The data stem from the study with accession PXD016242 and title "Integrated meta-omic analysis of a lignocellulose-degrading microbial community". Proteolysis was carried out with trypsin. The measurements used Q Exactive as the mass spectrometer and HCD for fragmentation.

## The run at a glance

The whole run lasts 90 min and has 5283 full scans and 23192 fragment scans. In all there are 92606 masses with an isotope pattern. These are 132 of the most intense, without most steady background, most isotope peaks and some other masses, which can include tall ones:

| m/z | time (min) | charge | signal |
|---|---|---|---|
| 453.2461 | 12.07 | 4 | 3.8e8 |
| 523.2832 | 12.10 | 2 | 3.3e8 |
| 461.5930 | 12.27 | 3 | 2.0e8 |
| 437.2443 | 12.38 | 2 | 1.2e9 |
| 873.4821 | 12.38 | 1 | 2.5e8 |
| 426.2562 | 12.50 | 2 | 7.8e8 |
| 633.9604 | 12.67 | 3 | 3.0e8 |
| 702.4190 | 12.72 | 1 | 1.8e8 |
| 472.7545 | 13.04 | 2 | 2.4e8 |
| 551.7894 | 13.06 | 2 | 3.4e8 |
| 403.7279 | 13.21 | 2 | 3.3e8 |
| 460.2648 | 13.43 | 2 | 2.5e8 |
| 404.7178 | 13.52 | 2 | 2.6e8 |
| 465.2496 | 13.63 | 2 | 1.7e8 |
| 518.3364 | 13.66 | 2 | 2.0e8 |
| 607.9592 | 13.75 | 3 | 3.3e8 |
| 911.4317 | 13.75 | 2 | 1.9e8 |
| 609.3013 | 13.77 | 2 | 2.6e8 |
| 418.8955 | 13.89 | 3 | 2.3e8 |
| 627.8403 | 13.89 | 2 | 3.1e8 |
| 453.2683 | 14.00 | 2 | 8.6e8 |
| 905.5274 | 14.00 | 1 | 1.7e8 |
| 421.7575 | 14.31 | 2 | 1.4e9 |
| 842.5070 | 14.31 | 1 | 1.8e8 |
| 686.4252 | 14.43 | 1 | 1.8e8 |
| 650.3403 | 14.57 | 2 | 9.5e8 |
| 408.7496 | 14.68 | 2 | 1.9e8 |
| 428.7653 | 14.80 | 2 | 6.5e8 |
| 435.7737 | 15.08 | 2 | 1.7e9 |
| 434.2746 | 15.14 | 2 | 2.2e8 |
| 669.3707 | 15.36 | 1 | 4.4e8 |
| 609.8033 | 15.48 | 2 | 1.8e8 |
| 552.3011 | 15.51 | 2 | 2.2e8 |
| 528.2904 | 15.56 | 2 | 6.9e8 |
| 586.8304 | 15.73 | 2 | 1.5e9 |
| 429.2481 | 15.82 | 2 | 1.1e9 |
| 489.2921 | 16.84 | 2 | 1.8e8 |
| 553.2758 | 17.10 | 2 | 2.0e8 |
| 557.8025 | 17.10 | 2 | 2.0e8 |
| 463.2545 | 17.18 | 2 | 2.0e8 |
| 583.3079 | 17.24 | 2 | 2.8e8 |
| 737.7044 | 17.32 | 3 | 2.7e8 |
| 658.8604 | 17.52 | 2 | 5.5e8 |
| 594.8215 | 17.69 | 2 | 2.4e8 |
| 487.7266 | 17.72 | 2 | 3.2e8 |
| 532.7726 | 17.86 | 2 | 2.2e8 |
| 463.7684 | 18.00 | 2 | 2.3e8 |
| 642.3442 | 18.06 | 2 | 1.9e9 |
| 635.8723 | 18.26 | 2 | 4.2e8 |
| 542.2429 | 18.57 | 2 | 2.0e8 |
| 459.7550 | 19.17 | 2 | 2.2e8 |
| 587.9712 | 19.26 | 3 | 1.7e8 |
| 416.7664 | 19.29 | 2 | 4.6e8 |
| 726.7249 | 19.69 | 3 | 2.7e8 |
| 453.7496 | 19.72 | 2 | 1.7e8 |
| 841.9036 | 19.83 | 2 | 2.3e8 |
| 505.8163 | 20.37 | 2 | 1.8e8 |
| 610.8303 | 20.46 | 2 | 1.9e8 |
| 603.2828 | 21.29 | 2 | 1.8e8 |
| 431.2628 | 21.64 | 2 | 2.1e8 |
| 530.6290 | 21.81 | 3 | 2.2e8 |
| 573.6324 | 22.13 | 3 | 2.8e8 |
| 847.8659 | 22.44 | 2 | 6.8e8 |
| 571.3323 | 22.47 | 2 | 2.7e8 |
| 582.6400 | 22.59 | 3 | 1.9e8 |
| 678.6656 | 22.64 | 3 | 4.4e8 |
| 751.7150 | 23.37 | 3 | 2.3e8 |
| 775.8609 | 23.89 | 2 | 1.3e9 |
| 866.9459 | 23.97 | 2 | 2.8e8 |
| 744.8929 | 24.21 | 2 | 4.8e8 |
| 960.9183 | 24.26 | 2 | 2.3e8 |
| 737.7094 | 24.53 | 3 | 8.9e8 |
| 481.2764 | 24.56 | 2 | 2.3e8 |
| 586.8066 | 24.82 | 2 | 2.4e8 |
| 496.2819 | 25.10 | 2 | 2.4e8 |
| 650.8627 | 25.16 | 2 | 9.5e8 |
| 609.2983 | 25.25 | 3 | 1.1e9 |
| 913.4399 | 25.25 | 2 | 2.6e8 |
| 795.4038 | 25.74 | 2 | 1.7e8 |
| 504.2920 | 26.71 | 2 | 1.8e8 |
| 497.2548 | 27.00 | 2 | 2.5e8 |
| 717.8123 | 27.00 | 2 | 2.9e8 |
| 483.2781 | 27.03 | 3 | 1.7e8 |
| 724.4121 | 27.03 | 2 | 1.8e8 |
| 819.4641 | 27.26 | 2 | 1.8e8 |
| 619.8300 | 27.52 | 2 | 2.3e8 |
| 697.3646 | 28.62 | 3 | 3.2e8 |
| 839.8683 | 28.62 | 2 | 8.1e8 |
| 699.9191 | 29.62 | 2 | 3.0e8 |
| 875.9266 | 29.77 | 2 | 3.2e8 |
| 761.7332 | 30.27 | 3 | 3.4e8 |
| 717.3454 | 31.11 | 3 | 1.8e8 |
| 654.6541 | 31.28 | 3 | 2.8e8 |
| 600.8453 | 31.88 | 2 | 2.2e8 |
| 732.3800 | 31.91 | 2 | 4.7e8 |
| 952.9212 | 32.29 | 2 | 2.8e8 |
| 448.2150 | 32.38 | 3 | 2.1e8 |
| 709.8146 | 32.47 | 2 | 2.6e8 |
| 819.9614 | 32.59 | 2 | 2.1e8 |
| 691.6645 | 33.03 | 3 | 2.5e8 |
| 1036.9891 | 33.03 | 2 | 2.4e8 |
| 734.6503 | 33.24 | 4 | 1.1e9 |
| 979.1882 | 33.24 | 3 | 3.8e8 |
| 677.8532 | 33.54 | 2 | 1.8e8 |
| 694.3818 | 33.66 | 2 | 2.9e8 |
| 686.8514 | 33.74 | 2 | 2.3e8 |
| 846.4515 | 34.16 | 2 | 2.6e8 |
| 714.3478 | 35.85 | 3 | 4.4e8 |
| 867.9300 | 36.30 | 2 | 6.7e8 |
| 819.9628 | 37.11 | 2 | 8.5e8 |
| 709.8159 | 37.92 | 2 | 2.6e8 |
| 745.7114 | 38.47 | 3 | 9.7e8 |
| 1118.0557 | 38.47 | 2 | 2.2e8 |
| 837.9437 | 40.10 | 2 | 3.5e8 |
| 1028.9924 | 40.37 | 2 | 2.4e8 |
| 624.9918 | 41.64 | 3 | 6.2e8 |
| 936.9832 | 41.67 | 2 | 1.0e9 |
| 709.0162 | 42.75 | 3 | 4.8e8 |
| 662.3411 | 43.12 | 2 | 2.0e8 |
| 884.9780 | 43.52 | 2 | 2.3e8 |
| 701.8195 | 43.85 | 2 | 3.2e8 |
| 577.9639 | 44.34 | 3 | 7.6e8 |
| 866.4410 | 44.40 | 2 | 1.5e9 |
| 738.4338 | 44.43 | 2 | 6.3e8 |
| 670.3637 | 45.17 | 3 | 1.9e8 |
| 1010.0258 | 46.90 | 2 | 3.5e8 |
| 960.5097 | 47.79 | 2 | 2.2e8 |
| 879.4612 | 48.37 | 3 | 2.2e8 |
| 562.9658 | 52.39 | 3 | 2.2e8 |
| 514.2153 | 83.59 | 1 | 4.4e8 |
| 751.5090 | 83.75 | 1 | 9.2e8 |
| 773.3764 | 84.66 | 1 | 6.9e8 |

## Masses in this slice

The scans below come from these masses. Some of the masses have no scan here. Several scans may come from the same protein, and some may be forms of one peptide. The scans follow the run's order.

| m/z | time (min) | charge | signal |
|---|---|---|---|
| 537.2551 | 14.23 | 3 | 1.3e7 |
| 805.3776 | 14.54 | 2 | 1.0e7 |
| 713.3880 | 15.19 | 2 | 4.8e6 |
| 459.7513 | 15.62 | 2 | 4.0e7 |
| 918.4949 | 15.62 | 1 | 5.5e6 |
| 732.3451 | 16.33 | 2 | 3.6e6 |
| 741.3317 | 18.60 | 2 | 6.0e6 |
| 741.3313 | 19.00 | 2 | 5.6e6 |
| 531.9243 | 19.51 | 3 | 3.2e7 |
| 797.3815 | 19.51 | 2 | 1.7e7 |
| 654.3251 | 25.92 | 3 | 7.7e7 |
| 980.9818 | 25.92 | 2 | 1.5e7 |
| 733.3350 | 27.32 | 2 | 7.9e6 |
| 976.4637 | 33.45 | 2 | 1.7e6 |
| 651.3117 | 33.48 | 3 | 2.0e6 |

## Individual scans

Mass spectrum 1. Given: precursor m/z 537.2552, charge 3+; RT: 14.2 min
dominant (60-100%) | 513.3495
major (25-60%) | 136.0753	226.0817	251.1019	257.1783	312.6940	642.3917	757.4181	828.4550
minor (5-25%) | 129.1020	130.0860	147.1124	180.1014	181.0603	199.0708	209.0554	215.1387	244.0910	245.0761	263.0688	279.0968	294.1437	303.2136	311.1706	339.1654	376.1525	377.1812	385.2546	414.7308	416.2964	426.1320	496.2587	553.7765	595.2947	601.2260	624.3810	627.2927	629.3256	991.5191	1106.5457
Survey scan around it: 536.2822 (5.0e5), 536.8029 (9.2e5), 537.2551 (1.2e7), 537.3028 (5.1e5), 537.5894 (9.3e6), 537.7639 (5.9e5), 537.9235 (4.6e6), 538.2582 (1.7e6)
Ranking:
1. ENLM[Oxidation]DYADEPLRK (99%)
Interpreted peaks: y_4 513.3495 | y_7 828.4550 | y_6 757.4181 | Y immonium 136.0753 | y_5-H2O++ 312.6940 | y_5 642.3917 | internal DY-CO 251.1019 | y_4++ 257.1783 | b_2-H2O 226.0817 | internal M[Oxidation]D 263.0688 | y_9++ 553.7765 | b_3-H2O 339.1654 | y_9 1106.5457 | internal DY 279.0968 | y_10-CH4SO++ 595.2947 | y_1-H2O 129.1020 | b_2 244.0910 | y_10++ 627.2927 | y_3 416.2964 | b_5-H2O 601.2260 | y_8++ 496.2587 | internal LM[Oxidation]D 376.1525 | y_8 991.5191 | internal M[Oxidation]DY 426.1320 | y_7++ 414.7308 | internal DE 245.0761 | y_1 147.1124 | y_2 303.2136 | y_5-H2O 624.3810 | y_1-NH3 130.0860

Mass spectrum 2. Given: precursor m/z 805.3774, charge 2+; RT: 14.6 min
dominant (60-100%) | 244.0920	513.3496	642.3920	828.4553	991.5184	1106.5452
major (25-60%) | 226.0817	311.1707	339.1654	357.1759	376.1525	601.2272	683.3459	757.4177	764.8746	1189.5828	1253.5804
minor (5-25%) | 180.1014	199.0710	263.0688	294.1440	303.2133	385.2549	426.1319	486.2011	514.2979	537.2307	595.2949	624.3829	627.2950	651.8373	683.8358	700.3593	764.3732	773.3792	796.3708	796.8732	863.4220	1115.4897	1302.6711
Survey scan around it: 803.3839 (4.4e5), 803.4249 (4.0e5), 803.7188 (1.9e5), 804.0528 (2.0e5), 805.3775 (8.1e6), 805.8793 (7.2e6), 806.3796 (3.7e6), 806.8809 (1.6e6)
The same neutral mass as scan 1, at another charge and at about the same time. Recurring here: scan 1's y_2, y_4, y_5, y_6, y_7, y_8, y_9 and y_10++.
Ranking:
1. ENLM[Oxidation]DYADEPLRK (99%)
Interpreted peaks: y_4 513.3496 | y_5 642.3920 | y_7 828.4553 | y_9 1106.5452 | b_2 244.0920 | y_8 991.5184 | b_3-H2O 339.1654 | y_6 757.4177 | b_2-H2O 226.0817 | b_5-H2O 601.2272 | y_10-CH4SO 1189.5828 | internal LM[Oxidation]D 376.1525 | y_10 1253.5804 | b_3 357.1759 | internal M[Oxidation]D 263.0688 | b_4-H2O 486.2011 | y_11-CH4SO++ 651.8373 | y_10++ 627.2950 | precursor-CH4SO++ 773.3792 | y_2 303.2133 | y_11++ 683.8358 | precursor-H2O++ isotope 796.8732 | precursor-H2O++ 796.3708 | y_11-CH4SO 1302.6711 | y_10-CH4SO++ 595.2949 | y_5-H2O 624.3829 | internal M[Oxidation]DY 426.1319

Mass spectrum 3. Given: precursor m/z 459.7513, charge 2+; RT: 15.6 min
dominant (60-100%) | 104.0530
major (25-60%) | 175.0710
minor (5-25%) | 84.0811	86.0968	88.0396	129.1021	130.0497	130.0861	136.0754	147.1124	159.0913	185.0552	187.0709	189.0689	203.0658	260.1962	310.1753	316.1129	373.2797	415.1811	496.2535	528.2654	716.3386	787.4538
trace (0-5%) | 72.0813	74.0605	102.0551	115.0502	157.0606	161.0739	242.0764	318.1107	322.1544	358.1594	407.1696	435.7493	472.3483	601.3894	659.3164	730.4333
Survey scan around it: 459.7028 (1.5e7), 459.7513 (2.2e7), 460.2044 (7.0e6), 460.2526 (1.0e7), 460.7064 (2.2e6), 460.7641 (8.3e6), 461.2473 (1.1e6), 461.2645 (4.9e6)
Ranking:
1. MGEEVILK (99%)
Interpreted peaks: M immonium 104.0530 | y_1 147.1124 | y_7 787.4538 | y_1-H2O 129.1021 | L/I immonium 86.0968 | y_1-NH3 130.0861 | y_2 260.1962 | internal GEEV 415.1811 | b_2 189.0689 | K-NH3 immonium 84.0811 | internal GEE 316.1129 | y_3 373.2797 | internal GE 187.0709 | a_2 161.0739 | V immonium 72.0813 | E immonium 102.0551 | y_4 472.3483 | internal EEV 358.1594 | y_6 730.4333 | y_5 601.3894 | b_3 318.1107

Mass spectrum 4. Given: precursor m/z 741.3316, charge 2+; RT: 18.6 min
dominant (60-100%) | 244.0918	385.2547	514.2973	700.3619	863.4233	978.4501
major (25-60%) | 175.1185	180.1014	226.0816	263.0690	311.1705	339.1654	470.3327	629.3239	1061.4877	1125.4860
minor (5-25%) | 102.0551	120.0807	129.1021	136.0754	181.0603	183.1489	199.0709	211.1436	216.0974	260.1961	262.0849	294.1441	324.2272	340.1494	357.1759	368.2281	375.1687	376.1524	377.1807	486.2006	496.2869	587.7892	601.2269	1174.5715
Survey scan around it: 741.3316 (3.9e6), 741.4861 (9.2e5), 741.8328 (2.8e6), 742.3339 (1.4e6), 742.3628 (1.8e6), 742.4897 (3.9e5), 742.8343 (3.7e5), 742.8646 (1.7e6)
Compared with scan 2, this peptide measures about 128.09 Da lighter. Recurring here: scan 2's b_2 and b_3. Shifted by that mass: that scan's y_2 to 175.1185 (y_1 here), y_4 to 385.2547 (y_3 here), y_5 to 514.2973 (y_4 here), y_6 to 629.3239 (y_5 here), y_7 to 700.3619 (y_6 here).
Ranking:
1. ENLM[Oxidation]DYADEPLR (99%)
Interpreted peaks: y_8 978.4501 | y_4 514.2973 | y_3 385.2547 | y_6 700.3619 | y_7 863.4233 | b_2 244.0918 | b_3-H2O 339.1654 | y_1 175.1185 | b_2-H2O 226.0816 | y_5 629.3239 | y_9-CH4SO 1061.4877 | internal M[Oxidation]D 263.0690 | y_9 1125.4860 | b_5-H2O 601.2269 | y_3-NH3 368.2281 | a_1 102.0551 | internal PL 211.1436 | internal LM[Oxidation]D 376.1524 | b_3 357.1759 | internal NLM[Oxidation] 375.1687 | b_4-H2O 486.2006 | Y immonium 136.0754 | internal PL-CO 183.1489 | y_10-CH4SO 1174.5715 | y_4-H2O 496.2869 | b_3-NH3 340.1494 | a_2 216.0974

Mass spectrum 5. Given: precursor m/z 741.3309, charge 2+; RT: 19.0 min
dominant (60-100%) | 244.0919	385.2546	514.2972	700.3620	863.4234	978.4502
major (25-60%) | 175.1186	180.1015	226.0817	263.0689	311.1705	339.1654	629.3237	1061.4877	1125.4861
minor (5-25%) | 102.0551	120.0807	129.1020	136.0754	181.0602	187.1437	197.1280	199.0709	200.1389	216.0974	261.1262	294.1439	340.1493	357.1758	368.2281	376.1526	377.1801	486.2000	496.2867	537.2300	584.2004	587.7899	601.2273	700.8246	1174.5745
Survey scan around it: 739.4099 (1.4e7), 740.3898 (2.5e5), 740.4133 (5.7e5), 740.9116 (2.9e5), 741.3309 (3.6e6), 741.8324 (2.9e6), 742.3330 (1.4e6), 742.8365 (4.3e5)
The same precursor as scan 4 and at about the same time. The peaks in common include that scan's y_1, y_3, y_4, y_5, y_6, y_7, y_8 and y_9.
Ranking:
1. ENLM[Oxidation]DYADEPLR (99%)
Interpreted peaks: y_8 978.4502 | y_4 514.2972 | y_3 385.2546 | y_6 700.3620 | y_7 863.4234 | b_2 244.0919 | b_3-H2O 339.1654 | y_5 629.3237 | b_2-H2O 226.0817 | y_9-CH4SO 1061.4877 | y_1 175.1186 | internal M[Oxidation]D 263.0689 | y_9 1125.4861 | b_5-H2O 601.2273 | a_1 102.0551 | y_3-NH3 368.2281 | internal LM[Oxidation]D 376.1526 | b_3 357.1758 | b_4-H2O 486.2000 | y_4-H2O 496.2867 | internal LM[Oxidation] 261.1262 | Y immonium 136.0754 | y_10-CH4SO 1174.5745 | a_2 216.0974 | b_3-NH3 340.1493

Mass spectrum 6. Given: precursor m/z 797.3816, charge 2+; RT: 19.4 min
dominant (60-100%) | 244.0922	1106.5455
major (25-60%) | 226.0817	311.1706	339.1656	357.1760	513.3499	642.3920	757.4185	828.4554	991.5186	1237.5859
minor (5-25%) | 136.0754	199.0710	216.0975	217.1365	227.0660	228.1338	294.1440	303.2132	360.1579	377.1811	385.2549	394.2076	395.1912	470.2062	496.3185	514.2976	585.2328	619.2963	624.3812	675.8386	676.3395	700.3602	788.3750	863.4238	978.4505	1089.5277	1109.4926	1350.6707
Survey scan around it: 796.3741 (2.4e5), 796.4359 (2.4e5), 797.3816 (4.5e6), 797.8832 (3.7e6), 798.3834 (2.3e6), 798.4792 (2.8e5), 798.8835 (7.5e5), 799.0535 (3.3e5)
Relative to scan 2, the neutral mass is about 15.99 Da lighter. Shared peaks include scan 2's b_3, y_2, y_4, y_5, y_6, y_7, y_8 and y_9. Shifted by that mass, divided by the ion's charge: scan 2's y_10 to 1237.5859, y_10++ to 619.2963, y_11++ to 675.8386.
Ranking:
1. ENLMDYADEPLRK (99%)
Interpreted peaks: b_2 244.0922 | y_9 1106.5455 | y_8 991.5186 | y_5 642.3920 | y_10 1237.5859 | y_4 513.3499 | b_3 357.1760 | y_7 828.4554 | b_2-H2O 226.0817 | b_3-H2O 339.1656 | y_6 757.4185 | y_11 1350.6707 | internal LMD 360.1579 | b_5-H2O 585.2328 | a_2 216.0975 | precursor-H2O++ 788.3750 | Y immonium 136.0754 | y_2 303.2132 | b_4-H2O 470.2062 | y_5-H2O 624.3812 | y_9-NH3 1089.5277 | y_4-NH3 496.3185 | b_2-NH3 227.0660 | y_11++ isotope 676.3395 | y_11++ 675.8386 | internal NL 228.1338 | y_10++ 619.2963

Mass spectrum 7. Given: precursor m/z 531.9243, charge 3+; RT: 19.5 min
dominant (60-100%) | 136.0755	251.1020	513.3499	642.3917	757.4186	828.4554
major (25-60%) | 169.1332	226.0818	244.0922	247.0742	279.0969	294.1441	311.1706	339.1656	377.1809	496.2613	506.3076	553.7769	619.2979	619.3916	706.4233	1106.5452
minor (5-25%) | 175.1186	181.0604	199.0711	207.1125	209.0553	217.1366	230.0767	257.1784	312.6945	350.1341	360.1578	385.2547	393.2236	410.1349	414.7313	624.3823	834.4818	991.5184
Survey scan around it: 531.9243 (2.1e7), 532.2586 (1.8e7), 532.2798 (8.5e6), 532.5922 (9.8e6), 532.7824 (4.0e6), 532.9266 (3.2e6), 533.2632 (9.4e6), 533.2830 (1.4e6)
Same neutral mass as scan 6, at another charge and at about the same time. The peaks in common include that scan's b_2, y_4, y_5, y_6, y_7, y_8, y_9 and y_10++.
Ranking:
1. ENLMDYADEPLRK (99%)
Interpreted peaks: internal DY-CO 251.1020 | y_4 513.3499 | y_6 757.4186 | y_7 828.4554 | Y immonium 136.0755 | y_5 642.3917 | y_9++ 553.7769 | internal DY 279.0969 | b_2-H2O 226.0818 | y_8++ 496.2613 | y_10++ 619.2979 | b_3-H2O 339.1656 | b_2 244.0922 | internal MD 247.0742 | y_9 1106.5452 | y_8 991.5184 | internal DYA 350.1341 | y_5-H2O++ 312.6945 | internal MDY 410.1349 | y_7++ 414.7313 | y_4++ 257.1784 | internal LMD 360.1578 | y_5-H2O 624.3823
Probably co-isolated: DNQSIIFAR, 2+, precursor 532.28. Ions: y_1 175.1186 | b_2 230.0767 | y_3 393.2236 | y_4 506.3076 | y_5 619.3916 | y_6 706.4233 | y_7 834.4818

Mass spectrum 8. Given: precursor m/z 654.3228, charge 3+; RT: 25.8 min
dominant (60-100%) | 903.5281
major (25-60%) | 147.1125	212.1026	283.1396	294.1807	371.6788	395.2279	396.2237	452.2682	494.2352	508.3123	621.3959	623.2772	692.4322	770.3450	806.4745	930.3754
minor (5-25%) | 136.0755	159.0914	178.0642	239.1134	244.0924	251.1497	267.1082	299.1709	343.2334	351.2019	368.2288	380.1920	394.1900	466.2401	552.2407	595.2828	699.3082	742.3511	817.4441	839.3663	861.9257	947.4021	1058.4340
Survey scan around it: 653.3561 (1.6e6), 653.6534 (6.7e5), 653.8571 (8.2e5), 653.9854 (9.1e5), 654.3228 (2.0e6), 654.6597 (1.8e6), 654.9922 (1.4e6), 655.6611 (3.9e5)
Ranking:
1. AGDIHEFC[Carbamidomethyl]QPNAILTFK (99%)
Interpreted peaks: y_8 903.5281 | internal PNA 283.1396 | b_7 770.3450 | y_4 508.3123 | b_6 623.2772 | y_3 395.2279 | y_6 692.4322 | internal PN 212.1026 | y_2 294.1807 | y_7 806.4745 | internal PNAI 396.2237 | y_8++ 452.2682 | b_8 930.3754 | b_5 494.2352 | y_1 147.1125 | y_5 621.3959 | b_9 1058.4340 | internal HE 267.1082 | b_3 244.0924 | a_5 466.2401 | internal HE-CO 239.1134 | a_7 742.3511 | internal IHE 380.1920 | internal IH 251.1497 | a_6 595.2828 | internal NAI 299.1709

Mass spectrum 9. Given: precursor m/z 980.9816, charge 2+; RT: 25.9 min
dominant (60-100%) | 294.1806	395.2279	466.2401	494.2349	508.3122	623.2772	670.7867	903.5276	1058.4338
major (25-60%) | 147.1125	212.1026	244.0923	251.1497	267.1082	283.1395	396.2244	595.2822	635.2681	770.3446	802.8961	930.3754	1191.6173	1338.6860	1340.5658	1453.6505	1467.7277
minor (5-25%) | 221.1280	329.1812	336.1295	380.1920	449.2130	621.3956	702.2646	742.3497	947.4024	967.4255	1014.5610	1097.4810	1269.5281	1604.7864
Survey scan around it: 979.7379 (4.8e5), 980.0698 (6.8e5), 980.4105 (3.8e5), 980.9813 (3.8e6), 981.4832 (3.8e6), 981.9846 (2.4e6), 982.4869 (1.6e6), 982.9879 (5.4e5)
Same neutral mass as scan 8, at another charge and at about the same time. Shared peaks include scan 8's b_8, b_9, y_1, y_2, y_3, y_4, y_5 and y_8.
Ranking:
1. AGDIHEFC[Carbamidomethyl]QPNAILTFK (99%)
Interpreted peaks: b_6 623.2772 | b_9 1058.4338 | b_5 494.2349 | y_3 395.2279 | y_4 508.3122 | b_12++ 670.7867 | y_2 294.1806 | y_8 903.5276 | a_5 466.2401 | y_11 1338.6860 | b_3 244.0923 | b_7 770.3446 | internal PNA 283.1395 | y_12 1467.7277 | y_1 147.1125 | b_12 1340.5658 | y_13++ 802.8961 | internal HE 267.1082 | internal PN 212.1026 | b_8 930.3754 | y_10 1191.6173 | b_11++ 635.2681 | internal PNAI 396.2244 | a_6 595.2822 | internal IH 251.1497 | b_13 1453.6505 | y_5 621.3956 | internal IHE 380.1920 | y_13 1604.7864 | a_7 742.3497 | b_11 1269.5281 | y_9-NH3 1014.5610

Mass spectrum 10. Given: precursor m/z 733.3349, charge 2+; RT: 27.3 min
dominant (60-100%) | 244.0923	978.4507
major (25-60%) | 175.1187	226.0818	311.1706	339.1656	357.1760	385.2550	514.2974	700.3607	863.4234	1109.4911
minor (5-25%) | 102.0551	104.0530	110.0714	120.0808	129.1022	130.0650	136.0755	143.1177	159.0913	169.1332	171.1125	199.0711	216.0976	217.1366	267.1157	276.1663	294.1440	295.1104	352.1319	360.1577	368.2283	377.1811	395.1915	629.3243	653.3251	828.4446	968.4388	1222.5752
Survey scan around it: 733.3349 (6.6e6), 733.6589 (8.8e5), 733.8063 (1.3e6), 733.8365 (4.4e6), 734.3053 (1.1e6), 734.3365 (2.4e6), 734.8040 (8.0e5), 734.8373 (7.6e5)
Against scan 5, the neutral mass is about 15.99 Da lighter. Shared peaks include that scan's b_3, y_1, y_3, y_4, y_5, y_6, y_7 and y_8. Shifted by that mass: scan 5's y_9 to 1109.4911.
Ranking:
1. ENLMDYADEPLR (99%)
Interpreted peaks: b_2 244.0923 | y_8 978.4507 | y_4 514.2974 | y_7 863.4234 | b_2-H2O 226.0818 | y_9 1109.4911 | y_3 385.2550 | b_3-H2O 339.1656 | y_6 700.3607 | y_1 175.1187 | b_3 357.1760 | y_5 629.3243 | y_3-NH3 368.2283 | y_10 1222.5752 | a_1 102.0551 | Y immonium 136.0755 | M immonium 104.0530 | a_2 216.0976 | internal LMD 360.1577

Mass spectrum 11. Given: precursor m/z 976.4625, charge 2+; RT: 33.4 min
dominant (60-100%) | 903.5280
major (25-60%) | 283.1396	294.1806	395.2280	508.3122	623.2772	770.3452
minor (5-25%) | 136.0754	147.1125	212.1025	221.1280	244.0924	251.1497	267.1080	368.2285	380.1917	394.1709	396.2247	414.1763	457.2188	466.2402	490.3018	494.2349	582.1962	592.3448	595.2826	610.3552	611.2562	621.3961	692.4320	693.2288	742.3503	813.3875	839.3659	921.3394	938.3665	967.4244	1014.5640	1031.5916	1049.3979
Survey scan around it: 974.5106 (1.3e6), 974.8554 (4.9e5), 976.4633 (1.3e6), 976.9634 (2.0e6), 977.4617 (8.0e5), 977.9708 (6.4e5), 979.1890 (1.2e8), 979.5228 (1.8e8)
Relative to scan 8, this peptide measures about 9.04 Da lighter. The peaks in common include scan 8's b_7, y_1, y_2, y_3, y_4, y_5, y_6 and y_8. Moved by the same mass: that scan's b_8 to 921.3394, b_9 to 1049.3979.
Ranking:
1. AGDIHEFC[Trioxidation]QPNAILTFK (90%)
Interpreted peaks: y_8 903.5280 | b_7 770.3452 | y_4 508.3122 | y_3 395.2280 | b_6 623.2772 | y_2 294.1806 | internal PNA 283.1396 | b_9 1049.3979 | b_5 494.2349 | y_1 147.1125 | internal PNAI 396.2247 | y_9-NH3 1014.5640 | a_5 466.2402 | y_5 621.3961 | internal PN 212.1025 | internal HE 267.1080 | internal HEF 414.1763 | a_7 742.3503 | y_4-H2O 490.3018 | y_9 1031.5916 | b_3 244.0924 | b_8 921.3394 | y_6 692.4320 | a_6 595.2826 | internal PNAILT 610.3552 | internal IH 251.1497 | internal IHE 380.1917

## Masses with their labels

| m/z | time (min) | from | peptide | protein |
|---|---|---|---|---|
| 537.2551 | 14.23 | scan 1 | ENLM[Oxidation]DYADEPLRK | Biotin and thiamin synthesis associated (A3DD60) |
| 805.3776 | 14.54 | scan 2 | ENLM[Oxidation]DYADEPLRK | Biotin and thiamin synthesis associated (A3DD60) |
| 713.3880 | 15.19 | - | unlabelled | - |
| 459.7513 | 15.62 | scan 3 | MGEEVILK | Biotin and thiamin synthesis associated (A3DD60) |
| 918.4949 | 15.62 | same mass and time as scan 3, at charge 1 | MGEEVILK | Biotin and thiamin synthesis associated (A3DD60) |
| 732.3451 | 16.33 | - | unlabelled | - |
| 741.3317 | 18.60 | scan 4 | ENLM[Oxidation]DYADEPLR | Biotin and thiamin synthesis associated (A3DD60) |
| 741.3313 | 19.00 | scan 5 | ENLM[Oxidation]DYADEPLR | Biotin and thiamin synthesis associated (A3DD60) |
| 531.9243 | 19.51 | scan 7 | ENLMDYADEPLRK | Biotin and thiamin synthesis associated (A3DD60) |
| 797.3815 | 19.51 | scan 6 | ENLMDYADEPLRK | Biotin and thiamin synthesis associated (A3DD60) |
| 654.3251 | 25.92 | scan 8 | AGDIHEFC[Carbamidomethyl]QPNAILTFK | Biotin and thiamin synthesis associated (A3DD60) |
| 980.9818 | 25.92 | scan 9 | AGDIHEFC[Carbamidomethyl]QPNAILTFK | Biotin and thiamin synthesis associated (A3DD60) |
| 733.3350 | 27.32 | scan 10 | ENLMDYADEPLR | Biotin and thiamin synthesis associated (A3DD60) |
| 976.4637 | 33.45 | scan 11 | AGDIHEFC[Trioxidation]QPNAILTFK | Biotin and thiamin synthesis associated (A3DD60) |
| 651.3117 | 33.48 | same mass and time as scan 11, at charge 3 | AGDIHEFC[Trioxidation]QPNAILTFK | Biotin and thiamin synthesis associated (A3DD60) |

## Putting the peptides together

- Scans 1, 2, 3, 4, 5, 6, 7, 8, 9, 10 and 11: 4 peptides of Biotin and thiamin synthesis associated (Cthe_0654, A3DD60, Acetivibrio thermocellus). These scans cover residues 391-428 of its 458 residues.